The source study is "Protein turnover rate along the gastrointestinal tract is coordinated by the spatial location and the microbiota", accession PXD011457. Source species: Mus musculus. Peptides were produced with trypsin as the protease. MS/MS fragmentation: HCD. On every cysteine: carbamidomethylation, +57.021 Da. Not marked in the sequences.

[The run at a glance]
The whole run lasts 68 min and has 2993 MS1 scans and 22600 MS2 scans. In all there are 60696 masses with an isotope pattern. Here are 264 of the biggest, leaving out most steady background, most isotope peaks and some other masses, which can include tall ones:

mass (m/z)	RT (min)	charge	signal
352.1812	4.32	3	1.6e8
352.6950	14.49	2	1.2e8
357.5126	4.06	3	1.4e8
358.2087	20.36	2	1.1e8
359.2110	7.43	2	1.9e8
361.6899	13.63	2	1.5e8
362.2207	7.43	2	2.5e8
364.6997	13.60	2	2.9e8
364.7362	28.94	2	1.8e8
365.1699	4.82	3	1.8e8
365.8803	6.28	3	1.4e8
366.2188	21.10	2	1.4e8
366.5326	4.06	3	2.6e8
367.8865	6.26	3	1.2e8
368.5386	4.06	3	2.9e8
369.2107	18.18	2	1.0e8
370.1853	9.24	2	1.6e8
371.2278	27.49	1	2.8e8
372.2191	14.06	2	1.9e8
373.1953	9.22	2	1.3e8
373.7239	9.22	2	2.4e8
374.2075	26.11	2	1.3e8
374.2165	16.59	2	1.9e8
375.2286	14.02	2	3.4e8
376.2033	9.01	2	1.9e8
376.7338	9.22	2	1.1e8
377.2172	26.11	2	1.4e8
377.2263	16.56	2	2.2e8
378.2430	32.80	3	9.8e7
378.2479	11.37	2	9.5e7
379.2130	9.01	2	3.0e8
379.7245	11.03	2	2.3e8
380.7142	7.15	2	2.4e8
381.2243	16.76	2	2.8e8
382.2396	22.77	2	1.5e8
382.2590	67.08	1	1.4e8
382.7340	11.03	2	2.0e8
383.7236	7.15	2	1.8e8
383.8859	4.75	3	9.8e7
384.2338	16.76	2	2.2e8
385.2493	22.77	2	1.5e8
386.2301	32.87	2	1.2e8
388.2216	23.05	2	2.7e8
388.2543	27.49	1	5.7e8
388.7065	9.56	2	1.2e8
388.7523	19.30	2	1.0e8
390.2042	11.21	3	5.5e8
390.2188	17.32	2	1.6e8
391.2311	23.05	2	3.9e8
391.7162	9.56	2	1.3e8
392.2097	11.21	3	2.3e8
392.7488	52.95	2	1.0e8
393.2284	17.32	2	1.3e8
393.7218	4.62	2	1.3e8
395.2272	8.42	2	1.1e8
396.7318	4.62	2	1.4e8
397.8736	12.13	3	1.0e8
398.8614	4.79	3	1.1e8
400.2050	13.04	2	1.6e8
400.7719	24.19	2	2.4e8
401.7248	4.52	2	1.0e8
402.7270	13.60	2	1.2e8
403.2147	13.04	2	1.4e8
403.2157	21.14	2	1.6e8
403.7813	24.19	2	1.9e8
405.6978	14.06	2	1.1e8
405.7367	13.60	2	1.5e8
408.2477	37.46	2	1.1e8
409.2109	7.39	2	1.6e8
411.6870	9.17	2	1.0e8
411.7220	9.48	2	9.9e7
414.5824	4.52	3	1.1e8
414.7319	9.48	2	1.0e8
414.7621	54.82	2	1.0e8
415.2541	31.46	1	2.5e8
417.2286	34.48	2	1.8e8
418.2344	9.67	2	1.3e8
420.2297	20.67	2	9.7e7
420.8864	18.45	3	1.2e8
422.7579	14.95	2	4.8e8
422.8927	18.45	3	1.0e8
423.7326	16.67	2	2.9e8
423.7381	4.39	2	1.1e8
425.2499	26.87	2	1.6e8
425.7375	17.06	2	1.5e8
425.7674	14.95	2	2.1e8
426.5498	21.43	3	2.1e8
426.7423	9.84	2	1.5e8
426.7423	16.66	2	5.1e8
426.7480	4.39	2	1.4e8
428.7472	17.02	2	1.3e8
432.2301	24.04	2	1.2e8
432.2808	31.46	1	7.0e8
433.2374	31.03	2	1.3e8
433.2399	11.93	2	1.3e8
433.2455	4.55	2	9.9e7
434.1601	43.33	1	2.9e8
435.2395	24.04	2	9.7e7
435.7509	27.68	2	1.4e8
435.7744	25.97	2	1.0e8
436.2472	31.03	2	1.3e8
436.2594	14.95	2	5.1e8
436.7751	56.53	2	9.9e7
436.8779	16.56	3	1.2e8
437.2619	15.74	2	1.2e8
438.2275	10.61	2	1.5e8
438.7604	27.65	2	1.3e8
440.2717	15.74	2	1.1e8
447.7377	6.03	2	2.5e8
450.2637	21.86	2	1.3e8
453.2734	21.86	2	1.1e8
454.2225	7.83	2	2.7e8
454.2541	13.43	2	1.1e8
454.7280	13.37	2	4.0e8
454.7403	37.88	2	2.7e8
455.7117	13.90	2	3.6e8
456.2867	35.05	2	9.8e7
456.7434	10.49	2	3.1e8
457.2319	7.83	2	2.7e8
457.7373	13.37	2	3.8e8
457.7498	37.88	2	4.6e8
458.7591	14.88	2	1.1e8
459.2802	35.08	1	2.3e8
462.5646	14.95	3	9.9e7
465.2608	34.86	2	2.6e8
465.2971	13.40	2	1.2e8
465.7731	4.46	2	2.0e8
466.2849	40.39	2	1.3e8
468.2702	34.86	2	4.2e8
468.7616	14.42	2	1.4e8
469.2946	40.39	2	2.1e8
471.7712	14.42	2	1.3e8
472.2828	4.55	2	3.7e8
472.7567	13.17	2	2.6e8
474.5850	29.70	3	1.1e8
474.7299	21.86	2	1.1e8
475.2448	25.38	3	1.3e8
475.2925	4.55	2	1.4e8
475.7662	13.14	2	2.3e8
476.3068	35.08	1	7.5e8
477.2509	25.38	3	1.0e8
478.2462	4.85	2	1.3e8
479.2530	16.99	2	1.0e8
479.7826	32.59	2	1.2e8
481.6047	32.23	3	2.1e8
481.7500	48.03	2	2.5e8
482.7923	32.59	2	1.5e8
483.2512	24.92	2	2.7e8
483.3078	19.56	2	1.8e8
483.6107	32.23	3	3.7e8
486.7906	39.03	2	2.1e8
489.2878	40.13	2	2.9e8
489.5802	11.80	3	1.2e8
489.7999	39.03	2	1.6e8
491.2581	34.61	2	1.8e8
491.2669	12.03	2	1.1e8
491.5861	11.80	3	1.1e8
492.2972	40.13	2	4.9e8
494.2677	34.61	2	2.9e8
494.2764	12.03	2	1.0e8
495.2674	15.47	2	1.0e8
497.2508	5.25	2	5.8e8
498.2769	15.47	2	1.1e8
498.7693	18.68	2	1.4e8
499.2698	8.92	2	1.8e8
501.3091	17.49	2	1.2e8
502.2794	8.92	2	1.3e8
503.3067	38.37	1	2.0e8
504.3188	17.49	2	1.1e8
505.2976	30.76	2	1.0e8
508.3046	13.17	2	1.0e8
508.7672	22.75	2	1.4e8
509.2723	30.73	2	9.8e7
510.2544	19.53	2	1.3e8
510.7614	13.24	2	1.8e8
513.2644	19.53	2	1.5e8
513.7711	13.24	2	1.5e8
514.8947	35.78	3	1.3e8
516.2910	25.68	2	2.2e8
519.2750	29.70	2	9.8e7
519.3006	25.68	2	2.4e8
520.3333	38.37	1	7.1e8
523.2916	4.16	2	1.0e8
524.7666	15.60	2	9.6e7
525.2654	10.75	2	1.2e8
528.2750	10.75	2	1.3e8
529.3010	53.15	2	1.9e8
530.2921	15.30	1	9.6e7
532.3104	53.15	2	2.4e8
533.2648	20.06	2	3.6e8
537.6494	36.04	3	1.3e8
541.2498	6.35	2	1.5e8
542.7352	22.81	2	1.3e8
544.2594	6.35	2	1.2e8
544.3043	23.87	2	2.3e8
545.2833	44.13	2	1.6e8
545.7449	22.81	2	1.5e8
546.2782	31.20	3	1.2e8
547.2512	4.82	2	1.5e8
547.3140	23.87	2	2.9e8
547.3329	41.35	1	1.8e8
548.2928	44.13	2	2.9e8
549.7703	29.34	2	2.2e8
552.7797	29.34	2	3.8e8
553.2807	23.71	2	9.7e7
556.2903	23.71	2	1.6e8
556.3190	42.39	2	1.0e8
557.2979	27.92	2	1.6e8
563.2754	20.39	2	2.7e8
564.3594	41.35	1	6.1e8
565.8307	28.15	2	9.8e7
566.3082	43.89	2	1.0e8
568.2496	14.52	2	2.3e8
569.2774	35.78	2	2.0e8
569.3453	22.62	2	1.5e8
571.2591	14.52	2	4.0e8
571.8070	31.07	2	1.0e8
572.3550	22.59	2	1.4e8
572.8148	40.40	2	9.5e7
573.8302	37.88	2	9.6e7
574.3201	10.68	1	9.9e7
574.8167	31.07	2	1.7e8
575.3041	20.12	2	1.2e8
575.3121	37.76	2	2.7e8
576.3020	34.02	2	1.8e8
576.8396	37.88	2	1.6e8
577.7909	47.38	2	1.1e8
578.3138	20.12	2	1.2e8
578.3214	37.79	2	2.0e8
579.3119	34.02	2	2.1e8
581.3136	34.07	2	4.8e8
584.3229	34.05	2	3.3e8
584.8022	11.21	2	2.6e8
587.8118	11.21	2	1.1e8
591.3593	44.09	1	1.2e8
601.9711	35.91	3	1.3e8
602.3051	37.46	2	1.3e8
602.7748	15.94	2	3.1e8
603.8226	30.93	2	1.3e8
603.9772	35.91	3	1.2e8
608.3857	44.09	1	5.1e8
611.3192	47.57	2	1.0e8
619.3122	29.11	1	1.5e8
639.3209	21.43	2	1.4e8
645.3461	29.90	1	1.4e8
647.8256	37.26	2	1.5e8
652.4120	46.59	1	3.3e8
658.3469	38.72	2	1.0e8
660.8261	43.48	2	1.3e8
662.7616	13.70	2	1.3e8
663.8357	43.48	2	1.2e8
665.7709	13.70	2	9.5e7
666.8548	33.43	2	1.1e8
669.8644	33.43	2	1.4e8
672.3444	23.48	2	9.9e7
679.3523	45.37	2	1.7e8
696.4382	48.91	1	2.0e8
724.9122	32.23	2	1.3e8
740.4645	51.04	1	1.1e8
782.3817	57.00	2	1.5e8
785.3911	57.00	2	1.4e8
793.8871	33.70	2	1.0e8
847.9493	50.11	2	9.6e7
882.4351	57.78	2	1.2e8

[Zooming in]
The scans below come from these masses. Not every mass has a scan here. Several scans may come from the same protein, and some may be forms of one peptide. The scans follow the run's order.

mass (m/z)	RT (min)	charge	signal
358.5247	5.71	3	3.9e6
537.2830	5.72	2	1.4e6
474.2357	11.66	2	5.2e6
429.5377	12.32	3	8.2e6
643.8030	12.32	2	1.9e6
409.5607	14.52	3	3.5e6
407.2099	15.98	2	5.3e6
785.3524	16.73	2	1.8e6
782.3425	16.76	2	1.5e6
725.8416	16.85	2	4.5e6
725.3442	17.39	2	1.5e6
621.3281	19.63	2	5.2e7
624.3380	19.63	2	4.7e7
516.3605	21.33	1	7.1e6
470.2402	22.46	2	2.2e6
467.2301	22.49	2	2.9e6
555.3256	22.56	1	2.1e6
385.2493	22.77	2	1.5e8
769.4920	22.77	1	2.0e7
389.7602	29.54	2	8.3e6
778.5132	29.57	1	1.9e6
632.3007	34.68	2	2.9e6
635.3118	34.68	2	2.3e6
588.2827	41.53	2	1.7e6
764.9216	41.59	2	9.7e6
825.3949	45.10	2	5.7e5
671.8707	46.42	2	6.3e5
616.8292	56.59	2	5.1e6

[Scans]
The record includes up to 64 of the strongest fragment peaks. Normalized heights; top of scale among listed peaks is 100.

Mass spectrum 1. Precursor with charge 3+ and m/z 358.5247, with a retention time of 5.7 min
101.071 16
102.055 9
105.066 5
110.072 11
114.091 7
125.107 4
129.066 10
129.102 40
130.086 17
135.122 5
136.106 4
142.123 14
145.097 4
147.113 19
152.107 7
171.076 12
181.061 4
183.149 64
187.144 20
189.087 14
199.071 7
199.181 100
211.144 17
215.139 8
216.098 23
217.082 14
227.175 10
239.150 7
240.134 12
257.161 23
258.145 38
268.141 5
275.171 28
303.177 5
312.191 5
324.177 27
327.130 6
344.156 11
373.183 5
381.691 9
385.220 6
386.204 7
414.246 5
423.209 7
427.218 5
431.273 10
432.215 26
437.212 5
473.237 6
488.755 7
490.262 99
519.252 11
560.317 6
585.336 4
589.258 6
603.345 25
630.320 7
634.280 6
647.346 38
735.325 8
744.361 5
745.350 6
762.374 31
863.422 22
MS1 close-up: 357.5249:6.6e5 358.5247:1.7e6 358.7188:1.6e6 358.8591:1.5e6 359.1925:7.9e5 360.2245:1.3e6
Top hit: PLTDSERQK (confident)
Peak labels: Imm-Q at 101.071 | Imm-E at 102.055 | y1-H2O at 129.102 | y1-NH3 at 130.086 | y1 at 147.113 | a2 at 183.149 | internal LT-CO at 187.144 | internal TD-CO at 189.087 | internal TD-H2O at 199.071 | b2 at 211.144 | internal LT at 215.139 | internal TD at 217.082 | y2-H2O at 257.161 | y2-NH3 at 258.145 | y2 at 275.171 | b3 at 312.191 | y5^2+ at 324.177 | internal SER at 373.183 | y6^2+ at 381.691 | y3-NH3 at 414.246 | y7-H2O^2+ at 423.209 | b4 at 427.218 | y3 at 431.273 | y7^2+ at 432.215 | y8^2+ at 488.755 | y4 at 560.317 | y5-NH3 at 630.320 | y5 at 647.346 | y6-H2O at 744.361 | y6-NH3 at 745.350 | y6 at 762.374 | y7 at 863.422

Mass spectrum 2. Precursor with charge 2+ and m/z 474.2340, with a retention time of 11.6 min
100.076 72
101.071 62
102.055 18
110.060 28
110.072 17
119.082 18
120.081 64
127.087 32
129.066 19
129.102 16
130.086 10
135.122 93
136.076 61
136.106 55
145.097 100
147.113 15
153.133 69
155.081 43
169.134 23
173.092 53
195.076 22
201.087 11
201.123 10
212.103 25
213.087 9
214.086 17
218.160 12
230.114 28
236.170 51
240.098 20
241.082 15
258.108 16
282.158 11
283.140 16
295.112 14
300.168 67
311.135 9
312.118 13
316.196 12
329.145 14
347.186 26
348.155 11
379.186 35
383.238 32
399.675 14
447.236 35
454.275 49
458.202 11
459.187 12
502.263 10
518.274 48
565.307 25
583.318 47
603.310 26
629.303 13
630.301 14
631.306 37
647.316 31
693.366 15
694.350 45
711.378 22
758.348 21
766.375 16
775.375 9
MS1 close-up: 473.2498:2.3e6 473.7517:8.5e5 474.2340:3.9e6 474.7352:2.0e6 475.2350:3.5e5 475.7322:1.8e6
Top hit: ATQEAFM[Oxidation]K[Label:13C(6)] (confident)
Peak labels: Imm-Q at 101.071 | Imm-E at 102.055 | Imm-F at 120.081 | y1-H2O at 135.122 | y1-NH3 at 136.106 | a2 at 145.097 | y1 at 153.133 | b2-H2O at 155.081 | b2 at 173.092 | y2-CH4SO at 236.170 | y2-H2O at 282.158 | b3-H2O at 283.140 | y2 at 300.168 | internal QEA-H2O at 311.135 | internal QEA at 329.145 | internal EAF at 348.155 | y6-H2O^2+ at 379.186 | y3-CH4SO at 383.238 | y3 at 447.236 | y4-CH4SO at 454.275 | y4 at 518.274 | y5-CH4SO at 583.318 | y5-H2O at 629.303 | y5 at 647.316 | y6-CH4SO at 711.378 | y6-NH3 at 758.348 | y6 at 775.375

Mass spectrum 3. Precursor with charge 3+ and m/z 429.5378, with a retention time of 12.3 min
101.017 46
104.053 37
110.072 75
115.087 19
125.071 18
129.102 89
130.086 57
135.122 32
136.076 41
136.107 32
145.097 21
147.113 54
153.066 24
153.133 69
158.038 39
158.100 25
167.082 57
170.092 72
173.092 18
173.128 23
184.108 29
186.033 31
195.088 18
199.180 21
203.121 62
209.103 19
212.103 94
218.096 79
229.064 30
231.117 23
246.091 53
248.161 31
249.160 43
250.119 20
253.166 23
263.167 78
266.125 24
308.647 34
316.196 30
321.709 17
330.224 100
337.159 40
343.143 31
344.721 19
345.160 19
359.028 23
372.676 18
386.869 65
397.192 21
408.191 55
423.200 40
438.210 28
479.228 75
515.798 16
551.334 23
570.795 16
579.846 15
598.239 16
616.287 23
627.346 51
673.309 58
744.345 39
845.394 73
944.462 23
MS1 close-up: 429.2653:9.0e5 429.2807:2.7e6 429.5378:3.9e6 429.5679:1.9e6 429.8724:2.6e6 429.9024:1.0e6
Top hit: PNMVTAGHACTK (confident)
Peak labels: Imm-M at 104.053 | Imm-H at 110.072 | y1-H2O at 129.102 | y1-NH3 at 130.086 | y1 at 147.113 | a2 at 184.108 | b2 at 212.103 | y2 at 248.161 | internal AGH at 266.125 | y5^2+ at 308.647 | y6^2+ at 337.159 | b3 at 343.143 | internal NMV at 345.160 | y7^2+ at 372.676 | y3 at 408.191 | y8^2+ at 423.200 | y4 at 479.228 | y5 at 616.287 | y6 at 673.309 | y7 at 744.345 | y8 at 845.394 | y9 at 944.462

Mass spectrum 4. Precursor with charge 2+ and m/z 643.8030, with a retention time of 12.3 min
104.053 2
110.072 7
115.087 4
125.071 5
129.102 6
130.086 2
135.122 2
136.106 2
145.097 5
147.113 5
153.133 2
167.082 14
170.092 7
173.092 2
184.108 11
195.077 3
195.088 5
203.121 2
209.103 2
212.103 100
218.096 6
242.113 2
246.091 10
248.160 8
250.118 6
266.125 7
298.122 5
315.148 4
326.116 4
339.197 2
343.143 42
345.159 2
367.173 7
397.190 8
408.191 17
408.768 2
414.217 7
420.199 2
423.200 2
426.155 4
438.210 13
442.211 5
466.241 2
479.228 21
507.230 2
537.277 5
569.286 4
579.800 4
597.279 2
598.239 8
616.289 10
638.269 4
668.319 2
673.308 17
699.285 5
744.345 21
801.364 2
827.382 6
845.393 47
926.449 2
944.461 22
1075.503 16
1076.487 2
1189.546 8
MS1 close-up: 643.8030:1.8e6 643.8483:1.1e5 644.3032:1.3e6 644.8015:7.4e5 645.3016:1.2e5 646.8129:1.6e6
The same neutral mass as scan 3, in a different charge state and at about the same time. Shared peaks include that scan's y3, y4, y5, y6, y7, y8, y8^2+ and y9.
Top hit: PNMVTAGHACTK (confident)
Peak labels: Imm-M at 104.053 | Imm-H at 110.072 | y1-H2O at 129.102 | y1-NH3 at 130.086 | internal TA-CO at 145.097 | y1 at 147.113 | internal TA at 173.092 | a2 at 184.108 | b2-NH3 at 195.077 | internal GH at 195.088 | internal HA at 209.103 | b2 at 212.103 | internal NM-CO at 218.096 | internal NM at 246.091 | y2 at 248.160 | internal AGH at 266.125 | a3 at 315.148 | b3-NH3 at 326.116 | b3 at 343.143 | internal NMV at 345.159 | internal TAGH at 367.173 | y3 at 408.191 | a4 at 414.217 | y8^2+ at 423.200 | internal GHAC at 426.155 | b4 at 442.211 | y4 at 479.228 | y5 at 616.289 | y6 at 673.308 | y7 at 744.345 | y8-H2O at 827.382 | y8 at 845.393 | y9-H2O at 926.449 | y9 at 944.461 | y10 at 1075.503 | y11 at 1189.546

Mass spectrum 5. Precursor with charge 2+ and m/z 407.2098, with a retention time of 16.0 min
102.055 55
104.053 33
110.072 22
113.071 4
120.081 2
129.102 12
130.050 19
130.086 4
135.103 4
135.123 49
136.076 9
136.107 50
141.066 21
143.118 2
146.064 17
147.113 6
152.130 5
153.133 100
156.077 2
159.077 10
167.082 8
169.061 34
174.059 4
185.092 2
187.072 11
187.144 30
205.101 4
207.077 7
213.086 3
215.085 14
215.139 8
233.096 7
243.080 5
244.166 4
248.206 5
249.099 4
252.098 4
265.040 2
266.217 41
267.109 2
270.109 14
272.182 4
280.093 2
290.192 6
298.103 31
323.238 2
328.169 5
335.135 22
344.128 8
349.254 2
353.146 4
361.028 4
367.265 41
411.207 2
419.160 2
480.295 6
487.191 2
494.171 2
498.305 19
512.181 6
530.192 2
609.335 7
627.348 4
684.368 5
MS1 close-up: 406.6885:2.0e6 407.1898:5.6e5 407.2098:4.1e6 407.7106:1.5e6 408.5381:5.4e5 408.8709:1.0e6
Top hit: EGEMTLK[Label:13C(6)] (confident)
Peak labels: a1 at 102.055 | Imm-M at 104.053 | y1-H2O at 135.123 | y1-NH3 at 136.107 | y1 at 153.133 | a2 at 159.077 | b2-H2O at 169.061 | b2 at 187.072 | internal TL-CO at 187.144 | internal MT-CO at 205.101 | internal MT-H2O at 215.085 | internal TL at 215.139 | internal MT at 233.096 | y2-H2O at 248.206 | y2 at 266.217 | b3-H2O at 298.103 | y3-H2O at 349.254 | y3 at 367.265 | internal GEMT at 419.160 | y4-H2O at 480.295 | y4 at 498.305 | b5-H2O at 530.192 | y5-H2O at 609.335 | y5 at 627.348 | y6 at 684.368

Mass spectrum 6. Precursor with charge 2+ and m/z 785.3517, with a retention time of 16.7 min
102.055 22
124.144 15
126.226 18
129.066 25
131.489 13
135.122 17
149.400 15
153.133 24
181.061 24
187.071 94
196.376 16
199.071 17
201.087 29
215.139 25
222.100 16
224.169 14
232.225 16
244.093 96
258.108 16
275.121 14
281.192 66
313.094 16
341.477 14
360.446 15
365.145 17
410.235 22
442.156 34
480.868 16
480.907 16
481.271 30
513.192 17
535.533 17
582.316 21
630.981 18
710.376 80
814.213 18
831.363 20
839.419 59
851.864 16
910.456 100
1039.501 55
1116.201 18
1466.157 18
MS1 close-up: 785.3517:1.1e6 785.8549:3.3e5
Top hit: ESGEGAEAEGATAEGAK[Label:13C(6)] (confident)
Peak labels: a1 at 102.055 | internal GA at 129.066 | y1-H2O at 135.122 | y1 at 153.133 | internal GE at 187.071 | b2-H2O at 199.071 | internal AE at 201.087 | y2 at 224.169 | internal GEG at 244.093 | internal EGA at 258.108 | y3 at 281.192 | y4 at 410.235 | b5-H2O at 442.156 | y5 at 481.271 | b6-H2O at 513.192 | y6 at 582.316 | y8 at 710.376 | y9 at 839.419 | y10 at 910.456 | y11 at 1039.501

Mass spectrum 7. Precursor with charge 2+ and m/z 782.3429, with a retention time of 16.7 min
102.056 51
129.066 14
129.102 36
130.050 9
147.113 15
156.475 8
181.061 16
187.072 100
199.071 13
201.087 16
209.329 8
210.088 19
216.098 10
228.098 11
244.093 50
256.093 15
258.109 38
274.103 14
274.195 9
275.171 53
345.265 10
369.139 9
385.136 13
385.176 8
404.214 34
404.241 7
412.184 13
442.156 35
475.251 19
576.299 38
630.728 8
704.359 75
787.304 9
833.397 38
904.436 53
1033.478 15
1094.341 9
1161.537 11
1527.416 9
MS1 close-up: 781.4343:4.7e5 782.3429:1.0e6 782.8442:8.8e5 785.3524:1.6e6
Against scan 6, the neutral mass is about 6.02 Da lighter. Moved by the same mass: scan 6's y1 to 147.113, y3 to 275.171, y4 to 404.214, y5 to 475.251, y6 to 576.299.
Top hit: ESGEGAEAEGATAEGAK (confident)
Peak labels: a1 at 102.056 | internal GA at 129.066 | y1-H2O at 129.102 | y1 at 147.113 | internal GE at 187.072 | b2-H2O at 199.071 | internal AE at 201.087 | internal GEG at 244.093 | b3-H2O at 256.093 | internal EGA at 258.109 | b3 at 274.103 | y3 at 275.171 | b4-H2O at 385.136 | y4 at 404.214 | b5-H2O at 442.156 | y5 at 475.251 | y6 at 576.299 | y8 at 704.359 | y9 at 833.397 | y10 at 904.436 | y11 at 1033.478 | y13 at 1161.537

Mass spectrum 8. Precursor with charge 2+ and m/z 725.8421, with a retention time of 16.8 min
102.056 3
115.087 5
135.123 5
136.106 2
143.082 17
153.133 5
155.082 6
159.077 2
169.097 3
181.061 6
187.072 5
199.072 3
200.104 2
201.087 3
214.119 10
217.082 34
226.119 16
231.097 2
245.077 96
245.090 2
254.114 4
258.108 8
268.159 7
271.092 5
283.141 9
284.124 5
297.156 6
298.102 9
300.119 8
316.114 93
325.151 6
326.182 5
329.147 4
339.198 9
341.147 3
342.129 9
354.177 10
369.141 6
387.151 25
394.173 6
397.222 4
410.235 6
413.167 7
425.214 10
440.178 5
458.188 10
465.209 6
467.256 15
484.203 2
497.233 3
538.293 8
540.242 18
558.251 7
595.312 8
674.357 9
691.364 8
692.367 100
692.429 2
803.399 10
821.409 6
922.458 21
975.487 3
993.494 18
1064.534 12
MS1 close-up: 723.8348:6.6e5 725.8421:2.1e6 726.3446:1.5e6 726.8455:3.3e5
Top hit: DEAAAATEPGAGAADK[Label:13C(6)] (confident)
Peak labels: Imm-E at 102.056 | internal AA-CO at 115.087 | y1-H2O at 135.123 | y1-NH3 at 136.106 | internal AA at 143.082 | y1 at 153.133 | internal PG at 155.082 | internal AD-CO at 159.077 | internal AD at 187.072 | internal AGA at 200.104 | internal EA at 201.087 | internal AAA at 214.119 | a2 at 217.082 | internal PGA at 226.119 | internal TE at 231.097 | b2 at 245.077 | internal AAD at 258.108 | y2 at 268.159 | internal PGAG at 283.141 | internal EPG at 284.124 | b3-H2O at 298.102 | b3 at 316.114 | y3 at 339.198 | internal PGAGA at 354.177 | b4-H2O at 369.141 | b4 at 387.151 | y4 at 410.235 | internal PGAGAA at 425.214 | b5-H2O at 440.178 | b5 at 458.188 | y5 at 467.256 | y6 at 538.293 | y7 at 595.312 | y8-H2O at 674.357 | y8 at 692.367 | y9-H2O at 803.399 | y9 at 821.409 | y10 at 922.458 | y11-H2O at 975.487 | y11 at 993.494 | y12 at 1064.534

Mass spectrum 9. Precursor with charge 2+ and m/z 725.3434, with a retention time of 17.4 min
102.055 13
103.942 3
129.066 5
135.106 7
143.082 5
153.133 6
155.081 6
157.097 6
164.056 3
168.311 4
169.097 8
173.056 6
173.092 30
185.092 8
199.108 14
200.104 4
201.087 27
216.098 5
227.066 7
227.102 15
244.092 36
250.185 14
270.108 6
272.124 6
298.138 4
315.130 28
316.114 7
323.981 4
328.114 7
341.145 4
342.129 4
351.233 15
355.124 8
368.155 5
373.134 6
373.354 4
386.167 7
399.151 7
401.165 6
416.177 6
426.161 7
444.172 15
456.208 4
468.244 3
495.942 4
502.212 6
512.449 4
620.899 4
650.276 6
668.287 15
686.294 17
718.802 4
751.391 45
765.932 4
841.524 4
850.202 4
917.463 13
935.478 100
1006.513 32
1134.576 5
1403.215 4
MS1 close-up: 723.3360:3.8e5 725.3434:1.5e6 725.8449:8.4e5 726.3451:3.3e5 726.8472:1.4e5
Top hit: AEDGAAPSPSSETPK[Label:13C(6)] (confident)
Peak labels: Imm-E at 102.055 | internal GA at 129.066 | internal AA at 143.082 | y1 at 153.133 | internal PS-CO at 157.097 | internal AP at 169.097 | internal DG at 173.056 | a2 at 173.092 | internal PS at 185.092 | internal TP at 199.108 | internal GAA at 200.104 | b2 at 201.087 | internal DGA at 244.092 | y2 at 250.185 | internal SPS at 272.124 | internal DGAA at 315.130 | b3 at 316.114 | y3 at 351.233 | b4-H2O at 355.124 | b4 at 373.134 | internal PSSE at 401.165 | a5 at 416.177 | b5-H2O at 426.161 | b5 at 444.172 | internal PSPSS at 456.208 | y9^2+ at 468.244 | internal PSSET at 502.212 | y7 at 751.391 | y9-H2O at 917.463 | y9 at 935.478 | y10 at 1006.513 | y12 at 1134.576

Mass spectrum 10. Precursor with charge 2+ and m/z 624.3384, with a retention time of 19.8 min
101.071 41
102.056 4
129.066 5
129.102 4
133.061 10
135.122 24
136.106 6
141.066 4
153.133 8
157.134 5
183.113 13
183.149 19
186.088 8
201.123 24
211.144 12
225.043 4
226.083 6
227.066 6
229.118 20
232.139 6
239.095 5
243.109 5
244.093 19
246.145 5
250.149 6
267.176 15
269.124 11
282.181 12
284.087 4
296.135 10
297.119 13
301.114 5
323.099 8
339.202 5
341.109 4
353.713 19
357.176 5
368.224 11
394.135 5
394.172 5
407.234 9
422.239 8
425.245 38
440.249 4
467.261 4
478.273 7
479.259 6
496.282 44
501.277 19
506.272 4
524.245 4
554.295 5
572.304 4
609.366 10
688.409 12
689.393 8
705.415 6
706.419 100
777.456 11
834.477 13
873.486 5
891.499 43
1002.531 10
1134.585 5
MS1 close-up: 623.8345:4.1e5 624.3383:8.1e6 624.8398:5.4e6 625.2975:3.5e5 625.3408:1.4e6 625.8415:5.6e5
Top hit: LDQGGAPLAGTNK[Label:13C(6)] (confident)
Peak labels: Imm-Q at 101.071 | internal GA at 129.066 | y1-H2O at 135.122 | y1-NH3 at 136.106 | y1 at 153.133 | internal PL-CO at 183.149 | internal QG at 186.088 | a2 at 201.123 | internal PL at 211.144 | b2 at 229.118 | internal QGG at 243.109 | internal DQ at 244.093 | y2-NH3 at 250.149 | y2 at 267.176 | internal APL at 282.181 | internal DQG at 301.114 | internal GAPL at 339.202 | y7^2+ at 353.713 | b3 at 357.176 | y3 at 368.224 | y4-H2O at 407.234 | y4 at 425.245 | internal PLAGT at 440.249 | y5-H2O at 478.273 | y5-NH3 at 479.259 | y5 at 496.282 | y11-H2O^2+ at 501.277 | b6-H2O at 524.245 | internal PLAGTN at 554.295 | y6 at 609.366 | y7-H2O at 688.409 | y7-NH3 at 689.393 | y7 at 706.419 | y8 at 777.456 | y9 at 834.477 | y10-H2O at 873.486 | y10 at 891.499 | y11-NH3 at 1002.531 | y12 at 1134.585

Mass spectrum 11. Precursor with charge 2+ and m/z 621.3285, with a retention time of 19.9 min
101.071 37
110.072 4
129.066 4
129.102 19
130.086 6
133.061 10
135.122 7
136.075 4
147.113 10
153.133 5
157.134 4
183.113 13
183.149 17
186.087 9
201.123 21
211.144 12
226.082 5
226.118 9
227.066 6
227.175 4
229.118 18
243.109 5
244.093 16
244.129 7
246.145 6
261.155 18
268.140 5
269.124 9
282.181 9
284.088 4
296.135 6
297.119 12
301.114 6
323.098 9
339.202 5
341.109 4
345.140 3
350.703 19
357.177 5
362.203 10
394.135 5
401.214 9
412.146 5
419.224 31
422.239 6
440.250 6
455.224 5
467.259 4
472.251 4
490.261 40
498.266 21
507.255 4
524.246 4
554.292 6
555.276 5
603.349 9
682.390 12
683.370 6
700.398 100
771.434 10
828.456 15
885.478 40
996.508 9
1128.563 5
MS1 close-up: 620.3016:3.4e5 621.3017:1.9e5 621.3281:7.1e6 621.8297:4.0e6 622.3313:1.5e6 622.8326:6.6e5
Against scan 10, the neutral mass is about 6.02 Da lighter. Shared peaks include that scan's b2 and b3. Moved by the same mass: scan 10's y1 to 147.113, y2 to 261.155, y3 to 362.203, y4 to 419.224, y5 to 490.261.
Top hit: LDQGGAPLAGTNK (confident)
Peak labels: Imm-Q at 101.071 | internal GA at 129.066 | y1-H2O at 129.102 | y1-NH3 at 130.086 | y1 at 147.113 | internal PL-CO at 183.149 | internal QG at 186.087 | a2 at 201.123 | internal PL at 211.144 | internal GAP at 226.118 | b2 at 229.118 | internal QGG at 243.109 | internal DQ at 244.093 | y2-NH3 at 244.129 | y2 at 261.155 | internal APL at 282.181 | internal DQG at 301.114 | internal GAPL at 339.202 | y7^2+ at 350.703 | b3 at 357.177 | y3 at 362.203 | y4-H2O at 401.214 | y4 at 419.224 | internal PLAGT at 440.250 | y5-H2O at 472.251 | y5 at 490.261 | y11-H2O^2+ at 498.266 | b6-H2O at 524.246 | internal PLAGTN at 554.292 | y6 at 603.349 | y7-H2O at 682.390 | y7-NH3 at 683.370 | y7 at 700.398 | y8 at 771.434 | y9 at 828.456 | y10 at 885.478 | y11-NH3 at 996.508 | y12 at 1128.563

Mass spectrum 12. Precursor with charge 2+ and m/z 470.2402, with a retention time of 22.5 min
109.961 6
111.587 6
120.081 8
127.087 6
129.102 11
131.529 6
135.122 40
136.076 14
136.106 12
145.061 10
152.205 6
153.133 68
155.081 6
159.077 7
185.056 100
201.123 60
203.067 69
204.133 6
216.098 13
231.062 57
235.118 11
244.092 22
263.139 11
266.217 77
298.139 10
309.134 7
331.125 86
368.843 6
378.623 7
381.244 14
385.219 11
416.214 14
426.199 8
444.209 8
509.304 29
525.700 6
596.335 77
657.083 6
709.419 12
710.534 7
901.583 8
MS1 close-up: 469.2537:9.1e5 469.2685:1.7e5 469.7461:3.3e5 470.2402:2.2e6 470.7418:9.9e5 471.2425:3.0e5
Top hit: DDLSGADIK[Label:13C(6)] (confident)
Peak labels: y1-H2O at 135.122 | y1-NH3 at 136.106 | internal SG at 145.061 | y1 at 153.133 | internal LS at 201.123 | a2 at 203.067 | internal SGA at 216.098 | b2 at 231.062 | internal GAD at 244.092 | y2 at 266.217 | internal SGAD at 331.125 | y3 at 381.244 | y5 at 509.304 | y6 at 596.335 | y7 at 709.419

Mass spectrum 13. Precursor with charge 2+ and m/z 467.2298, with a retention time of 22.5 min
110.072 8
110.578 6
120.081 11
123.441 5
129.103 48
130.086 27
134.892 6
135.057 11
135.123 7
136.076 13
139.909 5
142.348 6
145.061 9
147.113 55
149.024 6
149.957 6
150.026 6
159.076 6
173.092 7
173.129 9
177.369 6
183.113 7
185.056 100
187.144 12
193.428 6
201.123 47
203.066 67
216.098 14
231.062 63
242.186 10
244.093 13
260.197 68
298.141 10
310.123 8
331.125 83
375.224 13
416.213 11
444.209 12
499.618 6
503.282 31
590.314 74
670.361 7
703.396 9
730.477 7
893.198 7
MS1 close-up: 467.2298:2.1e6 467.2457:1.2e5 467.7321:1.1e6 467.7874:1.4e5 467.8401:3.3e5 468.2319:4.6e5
Against scan 12, this peptide measures about 6.02 Da lighter. Recurring here: scan 12's b2. Shifted by that mass: scan 12's y1 to 147.113, y2 to 260.197, y3 to 375.224, y5 to 503.282, y6 to 590.314.
Top hit: DDLSGADIK (confident)
Peak labels: y1-H2O at 129.103 | y1-NH3 at 130.086 | internal SG at 145.061 | y1 at 147.113 | internal LS-CO at 173.129 | internal LS-H2O at 183.113 | internal LS at 201.123 | a2 at 203.066 | internal SGA at 216.098 | b2 at 231.062 | y2-H2O at 242.186 | internal GAD at 244.093 | y2 at 260.197 | internal SGAD at 331.125 | y3 at 375.224 | y5 at 503.282 | y6 at 590.314 | y7 at 703.396

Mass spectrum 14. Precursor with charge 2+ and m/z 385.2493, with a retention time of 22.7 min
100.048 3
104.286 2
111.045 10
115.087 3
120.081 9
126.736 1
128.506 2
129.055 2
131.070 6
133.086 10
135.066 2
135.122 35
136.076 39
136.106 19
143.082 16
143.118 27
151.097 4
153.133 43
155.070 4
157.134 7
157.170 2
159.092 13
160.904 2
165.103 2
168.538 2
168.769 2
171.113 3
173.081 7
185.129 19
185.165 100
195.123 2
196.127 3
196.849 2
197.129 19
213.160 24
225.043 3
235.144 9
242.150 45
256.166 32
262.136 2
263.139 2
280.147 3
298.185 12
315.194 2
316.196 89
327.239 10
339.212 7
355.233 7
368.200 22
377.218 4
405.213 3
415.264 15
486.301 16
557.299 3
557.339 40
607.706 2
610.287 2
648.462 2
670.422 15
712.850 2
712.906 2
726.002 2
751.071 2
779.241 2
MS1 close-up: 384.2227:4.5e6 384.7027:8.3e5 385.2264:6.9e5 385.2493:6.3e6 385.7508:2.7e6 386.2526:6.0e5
Top hit: VLAAVYK[Label:13C(6)] (confident)
Peak labels: internal AA-CO at 115.087 | y1-H2O at 135.122 | Imm-Y at 136.076 | y1-NH3 at 136.106 | internal AA at 143.082 | internal AV-CO at 143.118 | y1 at 153.133 | internal LA-CO at 157.134 | internal AV at 171.113 | internal LA at 185.129 | a2 at 185.165 | b2 at 213.160 | y4-NH3^2+ at 235.144 | internal AAV at 242.150 | internal LAA at 256.166 | internal VY at 263.139 | y2-H2O at 298.185 | y2 at 316.196 | a4 at 327.239 | b4 at 355.233 | internal AAVY at 405.213 | y3 at 415.264 | y4 at 486.301 | y5 at 557.339 | y6 at 670.422

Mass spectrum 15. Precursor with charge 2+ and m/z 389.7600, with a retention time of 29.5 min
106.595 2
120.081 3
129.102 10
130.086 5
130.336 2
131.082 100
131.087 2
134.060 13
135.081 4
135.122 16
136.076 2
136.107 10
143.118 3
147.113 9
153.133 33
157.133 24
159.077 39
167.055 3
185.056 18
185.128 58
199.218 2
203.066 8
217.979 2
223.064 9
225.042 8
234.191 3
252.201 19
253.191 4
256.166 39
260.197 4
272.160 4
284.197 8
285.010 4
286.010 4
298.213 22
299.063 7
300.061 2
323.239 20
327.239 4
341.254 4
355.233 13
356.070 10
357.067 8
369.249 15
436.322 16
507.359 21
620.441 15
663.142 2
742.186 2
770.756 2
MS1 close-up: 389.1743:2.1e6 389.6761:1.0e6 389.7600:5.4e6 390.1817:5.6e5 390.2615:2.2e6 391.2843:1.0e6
Top hit: SALALAVK[Label:13C(6)] (confident)
Peak labels: a2 at 131.082 | y1-H2O at 135.122 | y1-NH3 at 136.107 | y1 at 153.133 | internal AL-CO at 157.133 | b2 at 159.077 | internal AL at 185.128 | y2-H2O at 234.191 | y2 at 252.201 | internal ALA at 256.166 | b3 at 272.160 | internal LAV at 284.197 | internal LAL at 298.213 | y3 at 323.239 | internal ALAV at 355.233 | internal ALAL at 369.249 | y4 at 436.322 | y5 at 507.359 | y6 at 620.441

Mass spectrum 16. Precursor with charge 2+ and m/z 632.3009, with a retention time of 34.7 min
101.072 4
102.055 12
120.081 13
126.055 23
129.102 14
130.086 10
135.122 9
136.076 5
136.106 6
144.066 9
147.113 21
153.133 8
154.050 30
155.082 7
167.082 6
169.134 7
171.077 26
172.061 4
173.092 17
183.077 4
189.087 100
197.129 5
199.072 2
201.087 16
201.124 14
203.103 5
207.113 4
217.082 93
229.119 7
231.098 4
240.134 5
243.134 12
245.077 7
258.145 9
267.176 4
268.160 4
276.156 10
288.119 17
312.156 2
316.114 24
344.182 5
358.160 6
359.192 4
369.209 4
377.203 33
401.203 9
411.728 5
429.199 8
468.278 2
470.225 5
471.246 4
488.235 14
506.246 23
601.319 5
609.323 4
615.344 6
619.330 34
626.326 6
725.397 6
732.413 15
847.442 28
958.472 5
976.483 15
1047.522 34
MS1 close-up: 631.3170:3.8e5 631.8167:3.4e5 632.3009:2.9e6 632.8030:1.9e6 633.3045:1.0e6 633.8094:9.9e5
Top hit: SEAEDILETEK (confident)
Peak labels: Imm-E at 102.055 | y1-H2O at 129.102 | y1-NH3 at 130.086 | y1 at 147.113 | internal EA-CO at 173.092 | internal EA-H2O at 183.077 | a2 at 189.087 | b2-H2O at 199.072 | internal EA at 201.087 | internal DI-CO at 201.124 | internal ET-CO at 203.103 | b2 at 217.082 | internal DI at 229.119 | internal ET at 231.098 | internal LE at 243.134 | internal ED at 245.077 | y2-H2O at 258.145 | y2 at 276.156 | b3 at 288.119 | internal AED at 316.114 | internal LET at 344.182 | internal EDI at 358.160 | y3-H2O at 359.192 | y3 at 377.203 | internal AEDI at 429.199 | internal EDIL at 471.246 | y4-H2O at 488.235 | y4 at 506.246 | y5-H2O at 601.319 | y5 at 619.330 | y6 at 732.413 | y7 at 847.442 | y8-H2O at 958.472 | y8 at 976.483 | y9 at 1047.522

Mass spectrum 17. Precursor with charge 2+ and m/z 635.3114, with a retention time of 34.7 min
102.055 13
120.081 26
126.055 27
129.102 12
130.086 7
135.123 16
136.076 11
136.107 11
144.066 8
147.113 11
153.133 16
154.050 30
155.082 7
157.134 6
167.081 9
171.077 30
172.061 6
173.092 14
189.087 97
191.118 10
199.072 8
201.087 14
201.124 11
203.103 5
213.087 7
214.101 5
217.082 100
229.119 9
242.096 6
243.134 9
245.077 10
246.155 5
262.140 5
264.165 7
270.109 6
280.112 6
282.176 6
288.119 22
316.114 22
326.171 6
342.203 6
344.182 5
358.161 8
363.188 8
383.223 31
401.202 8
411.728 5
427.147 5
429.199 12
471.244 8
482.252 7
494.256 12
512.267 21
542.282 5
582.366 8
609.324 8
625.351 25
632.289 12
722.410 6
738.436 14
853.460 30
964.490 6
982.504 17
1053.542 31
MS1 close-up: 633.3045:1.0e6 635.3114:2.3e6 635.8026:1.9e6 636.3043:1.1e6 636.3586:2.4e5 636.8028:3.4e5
Against scan 16, this peptide measures about 6.02 Da heavier. Shared peaks include scan 16's b2 and b3. Moved by the same mass: scan 16's y1 to 153.133, y2 to 282.176, y3 to 383.223, y4 to 512.267, y5 to 625.351.
Top hit: SEAEDILETEK[Label:13C(6)] (confident)
Peak labels: Imm-E at 102.055 | y1-H2O at 135.123 | y1-NH3 at 136.107 | y1 at 153.133 | internal EA-CO at 173.092 | a2 at 189.087 | b2-H2O at 199.072 | internal EA at 201.087 | internal DI-CO at 201.124 | b2 at 217.082 | internal DI at 229.119 | internal LE at 243.134 | internal ED at 245.077 | y2-H2O at 264.165 | b3-H2O at 270.109 | y2 at 282.176 | b3 at 288.119 | internal AED at 316.114 | internal LET-H2O at 326.171 | internal DIL at 342.203 | internal LET at 344.182 | internal EDI at 358.161 | y3 at 383.223 | internal AEDI at 429.199 | internal EDIL at 471.244 | y4-H2O at 494.256 | y4 at 512.267 | y5 at 625.351 | y6 at 738.436 | y7 at 853.460 | y8-H2O at 964.490 | y8 at 982.504 | y9 at 1053.542

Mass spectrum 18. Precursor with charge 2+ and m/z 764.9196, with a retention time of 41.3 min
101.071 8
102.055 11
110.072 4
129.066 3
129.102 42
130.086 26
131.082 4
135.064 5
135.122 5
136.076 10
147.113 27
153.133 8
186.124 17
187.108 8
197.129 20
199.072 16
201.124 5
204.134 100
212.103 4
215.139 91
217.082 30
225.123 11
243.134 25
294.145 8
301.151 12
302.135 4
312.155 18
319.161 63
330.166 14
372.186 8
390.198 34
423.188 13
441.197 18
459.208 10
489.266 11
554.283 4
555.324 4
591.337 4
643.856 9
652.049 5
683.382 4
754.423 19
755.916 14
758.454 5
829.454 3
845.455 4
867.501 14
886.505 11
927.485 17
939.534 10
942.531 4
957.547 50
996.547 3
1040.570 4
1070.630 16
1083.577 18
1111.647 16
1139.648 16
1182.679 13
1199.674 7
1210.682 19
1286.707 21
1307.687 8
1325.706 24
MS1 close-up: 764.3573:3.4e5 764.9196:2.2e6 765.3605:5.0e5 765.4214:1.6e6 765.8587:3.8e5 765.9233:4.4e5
Top hit: ELSEIAQRIVAN[Deamidated]GK (confident)
Peak labels: Imm-Q at 101.071 | a1 at 102.055 | y1-H2O at 129.102 | y1-NH3 at 130.086 | y1 at 147.113 | y2-H2O at 186.124 | y2-NH3 at 187.108 | internal SE-H2O at 199.072 | internal LS at 201.124 | y2 at 204.134 | a2 at 215.139 | internal SE at 217.082 | b2-H2O at 225.123 | b2 at 243.134 | y3-H2O at 301.151 | y3-NH3 at 302.135 | b3-H2O at 312.155 | y3 at 319.161 | b3 at 330.166 | y4-H2O at 372.186 | y4 at 390.198 | b4-H2O at 441.197 | b4 at 459.208 | y5 at 489.266 | b5-H2O at 554.283 | y11-H2O^2+ at 591.337 | y12^2+ at 643.856 | precursor-H2O^2+ at 755.916 | y7 at 758.454 | y8 at 886.505 | b8 at 927.485 | y9 at 957.547 | b9 at 1040.570 | y10 at 1070.630 | a10 at 1111.647 | b10 at 1139.648 | a11 at 1182.679 | y11 at 1199.674 | b11 at 1210.682 | y12 at 1286.707 | b12-H2O at 1307.687 | b12 at 1325.706

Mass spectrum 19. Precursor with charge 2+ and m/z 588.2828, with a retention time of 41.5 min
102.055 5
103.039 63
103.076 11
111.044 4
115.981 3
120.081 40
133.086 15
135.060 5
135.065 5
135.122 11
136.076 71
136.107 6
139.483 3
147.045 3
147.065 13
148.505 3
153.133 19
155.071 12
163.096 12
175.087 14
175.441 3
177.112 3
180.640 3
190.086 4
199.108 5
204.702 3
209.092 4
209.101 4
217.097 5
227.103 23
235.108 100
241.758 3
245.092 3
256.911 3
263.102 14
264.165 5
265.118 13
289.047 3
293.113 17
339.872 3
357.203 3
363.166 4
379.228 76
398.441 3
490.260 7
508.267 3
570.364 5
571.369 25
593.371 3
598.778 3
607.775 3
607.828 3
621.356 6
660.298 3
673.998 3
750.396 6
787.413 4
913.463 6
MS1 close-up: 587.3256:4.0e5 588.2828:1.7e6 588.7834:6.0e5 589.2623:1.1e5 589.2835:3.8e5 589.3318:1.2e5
Top hit: DFYELEPEK[Label:13C(6)] (confident)
Peak labels: Imm-E at 102.055 | Imm-F at 120.081 | y1-H2O at 135.122 | Imm-Y at 136.076 | y1-NH3 at 136.107 | y1 at 153.133 | internal EP-CO at 199.108 | internal EP-H2O at 209.092 | internal EP at 227.103 | a2 at 235.108 | b2-H2O at 245.092 | b2 at 263.102 | y2-H2O at 264.165 | internal YE-CO at 265.118 | internal YE at 293.113 | y3 at 379.228 | y4-H2O at 490.260 | y4 at 508.267 | y5 at 621.356 | y6 at 750.396 | y7 at 913.463

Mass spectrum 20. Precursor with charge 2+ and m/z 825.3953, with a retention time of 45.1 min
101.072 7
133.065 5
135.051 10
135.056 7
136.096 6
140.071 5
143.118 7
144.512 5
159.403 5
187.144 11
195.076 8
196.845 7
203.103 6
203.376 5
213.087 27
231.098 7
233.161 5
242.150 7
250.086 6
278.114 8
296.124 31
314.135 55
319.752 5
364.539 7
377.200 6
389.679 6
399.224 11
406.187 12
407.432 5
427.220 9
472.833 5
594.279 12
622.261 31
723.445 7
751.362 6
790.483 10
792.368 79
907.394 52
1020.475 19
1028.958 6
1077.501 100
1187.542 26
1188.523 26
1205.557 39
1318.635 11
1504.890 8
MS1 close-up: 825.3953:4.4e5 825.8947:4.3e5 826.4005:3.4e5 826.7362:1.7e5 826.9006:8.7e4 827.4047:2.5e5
Top hit: ETTIQGLDGLSERCA (confident)
Peak labels: Imm-Q at 101.072 | a2 at 203.103 | b2-H2O at 213.087 | b2 at 231.098 | internal IQ at 242.150 | y2 at 250.086 | b3-H2O at 314.135 | internal LDGL at 399.224 | y3 at 406.187 | b4-H2O at 427.220 | y11-H2O^2+ at 594.279 | y5 at 622.261 | y7 at 792.368 | y8 at 907.394 | y9 at 1020.475 | y10 at 1077.501 | y11-H2O at 1187.542 | y11-NH3 at 1188.523 | y11 at 1205.557 | y12 at 1318.635

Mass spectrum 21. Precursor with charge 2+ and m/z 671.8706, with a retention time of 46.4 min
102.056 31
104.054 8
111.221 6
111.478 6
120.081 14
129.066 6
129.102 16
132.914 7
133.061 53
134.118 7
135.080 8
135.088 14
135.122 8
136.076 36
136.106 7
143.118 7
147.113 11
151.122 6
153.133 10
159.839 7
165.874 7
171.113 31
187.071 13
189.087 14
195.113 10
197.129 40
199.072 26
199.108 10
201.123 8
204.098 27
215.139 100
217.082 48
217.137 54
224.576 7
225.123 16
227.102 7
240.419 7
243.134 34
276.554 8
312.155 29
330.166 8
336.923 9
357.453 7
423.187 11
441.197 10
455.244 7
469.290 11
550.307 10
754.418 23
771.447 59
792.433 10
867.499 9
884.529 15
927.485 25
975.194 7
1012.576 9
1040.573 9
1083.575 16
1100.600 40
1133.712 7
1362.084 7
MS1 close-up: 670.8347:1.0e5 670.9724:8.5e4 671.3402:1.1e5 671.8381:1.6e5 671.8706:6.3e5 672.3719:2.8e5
Against scan 18, this peptide measures about 186.10 Da lighter. The peaks in common include that scan's b2, b3, b8 and b9. Moved by the same mass: scan 18's y3 to 133.061 (y1 here), y4 to 204.098 (y2 here), y9 to 771.447 (y7 here), y10 to 884.529 (y8 here), y12 to 1100.600 (y10 here).
Top hit: ELSEIAQRIVAN (confident)
Peak labels: a1 at 102.056 | y1 at 133.061 | internal VA-CO at 143.118 | internal VA at 171.113 | y2-NH3 at 187.071 | internal SE-CO at 189.087 | internal SE-H2O at 199.072 | internal LS at 201.123 | y2 at 204.098 | a2 at 215.139 | internal SE at 217.082 | b2-H2O at 225.123 | b2 at 243.134 | b3-H2O at 312.155 | b3 at 330.166 | b4-H2O at 441.197 | b8-H2O^2+ at 455.244 | internal IAQR at 469.290 | y7-NH3 at 754.418 | y7 at 771.447 | y8-NH3 at 867.499 | y8 at 884.529 | b8 at 927.485 | a9 at 1012.576 | b9 at 1040.573 | y10-NH3 at 1083.575 | y10 at 1100.600

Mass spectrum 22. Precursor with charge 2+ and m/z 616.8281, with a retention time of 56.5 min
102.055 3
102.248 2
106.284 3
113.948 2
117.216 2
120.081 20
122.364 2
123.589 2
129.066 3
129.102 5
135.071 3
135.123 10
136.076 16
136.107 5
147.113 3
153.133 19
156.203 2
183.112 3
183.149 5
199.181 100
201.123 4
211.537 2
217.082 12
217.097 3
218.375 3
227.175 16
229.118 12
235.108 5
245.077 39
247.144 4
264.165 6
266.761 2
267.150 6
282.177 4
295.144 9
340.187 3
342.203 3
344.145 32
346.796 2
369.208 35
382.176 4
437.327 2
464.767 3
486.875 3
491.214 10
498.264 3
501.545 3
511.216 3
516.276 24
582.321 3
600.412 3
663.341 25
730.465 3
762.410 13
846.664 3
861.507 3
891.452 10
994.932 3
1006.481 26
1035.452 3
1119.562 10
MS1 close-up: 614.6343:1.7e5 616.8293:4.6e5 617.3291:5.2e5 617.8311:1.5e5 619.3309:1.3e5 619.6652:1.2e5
Top hit: LLDEVFFSEK[Label:13C(6)] (confident)
Peak labels: Imm-E at 102.055 | Imm-F at 120.081 | y1-H2O at 135.123 | y1-NH3 at 136.107 | y1 at 153.133 | a2 at 199.181 | internal LD-CO at 201.123 | internal SE at 217.082 | internal FS-H2O at 217.097 | b2 at 227.175 | internal LD at 229.118 | internal FS at 235.108 | internal DE at 245.077 | internal VF at 247.144 | y2-H2O at 264.165 | internal FF-CO at 267.150 | y2 at 282.177 | internal FF at 295.144 | b3 at 342.203 | internal DEV at 344.145 | y3 at 369.208 | internal FFS at 382.176 | internal DEVF at 491.214 | y4-H2O at 498.264 | internal FFSE at 511.216 | y4 at 516.276 | y5 at 663.341 | y6 at 762.410 | y7 at 891.452 | y8 at 1006.481 | y9 at 1119.562

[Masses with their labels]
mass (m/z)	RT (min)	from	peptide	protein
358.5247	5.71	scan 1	PLTDSERQK	Pygb
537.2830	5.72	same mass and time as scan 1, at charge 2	PLTDSERQK	Pygb
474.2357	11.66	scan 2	ATQEAFM[Oxidation]K[Label:13C(6)]	Aldob
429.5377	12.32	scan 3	PNMVTAGHACTK	Aldob
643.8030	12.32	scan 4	PNMVTAGHACTK	Aldob
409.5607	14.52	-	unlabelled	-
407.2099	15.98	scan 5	EGEMTLK[Label:13C(6)]	Psma4
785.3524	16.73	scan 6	ESGEGAEAEGATAEGAK[Label:13C(6)]	Marcks
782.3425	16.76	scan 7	ESGEGAEAEGATAEGAK	Marcks
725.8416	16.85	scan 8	DEAAAATEPGAGAADK[Label:13C(6)]	Marcks
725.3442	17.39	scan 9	AEDGAAPSPSSETPK[Label:13C(6)]	Marcks
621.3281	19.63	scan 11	LDQGGAPLAGTNK	Aldob
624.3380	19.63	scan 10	LDQGGAPLAGTNK[Label:13C(6)]	Aldob
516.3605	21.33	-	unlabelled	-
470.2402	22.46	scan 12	DDLSGADIK[Label:13C(6)]	Psmc1
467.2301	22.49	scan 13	DDLSGADIK	Psmc1
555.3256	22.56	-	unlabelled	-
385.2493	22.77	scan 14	VLAAVYK[Label:13C(6)]	Aldob (or a close relative)
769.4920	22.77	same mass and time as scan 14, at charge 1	VLAAVYK[Label:13C(6)]	Aldob (or a close relative)
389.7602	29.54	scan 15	SALALAVK[Label:13C(6)]	Psma4
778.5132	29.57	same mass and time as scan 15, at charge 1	SALALAVK[Label:13C(6)]	Psma4
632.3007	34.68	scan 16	SEAEDILETEK	Plgrkt
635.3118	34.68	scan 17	SEAEDILETEK[Label:13C(6)]	Plgrkt
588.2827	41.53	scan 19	DFYELEPEK[Label:13C(6)]	Pygb
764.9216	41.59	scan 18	ELSEIAQRIVAN[Deamidated]GK	Aldob
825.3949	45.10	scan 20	ETTIQGLDGLSERCA	Aldob
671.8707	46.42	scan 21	ELSEIAQRIVAN	Aldob
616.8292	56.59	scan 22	LLDEVFFSEK[Label:13C(6)]	Psma4

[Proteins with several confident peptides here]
- Scans 1 and 19: 2 peptides of Glycogen phosphorylase, brain form (Pygb, Q8CI94). These scans cover residues 4-12 and 471-479 of its 843 residues.
- Scans 2, 3, 4, 10, 11, 14, 18, 20 and 21: 7 peptides of Fructose-bisphosphate aldolase B (Aldob, Q91Y97). These scans cover residues 15-28, 109-136, 209-215, 231-242 and 323-330 of its 364 residues. 1 of the peptides could also come from a close relative.
- Scans 5, 15 and 22: 3 peptides of Proteasome subunit alpha type-4 (Psma4, Q9R1P0). These scans cover residues 55-64 and 181-195 of its 261 residues.
- Scans 6, 7, 8 and 9: 3 peptides of Myristoylated alanine-rich C-kinase substrate (Marcks, P26645). These scans cover residues 86-101, 131-145 and 170-186 of its 309 residues.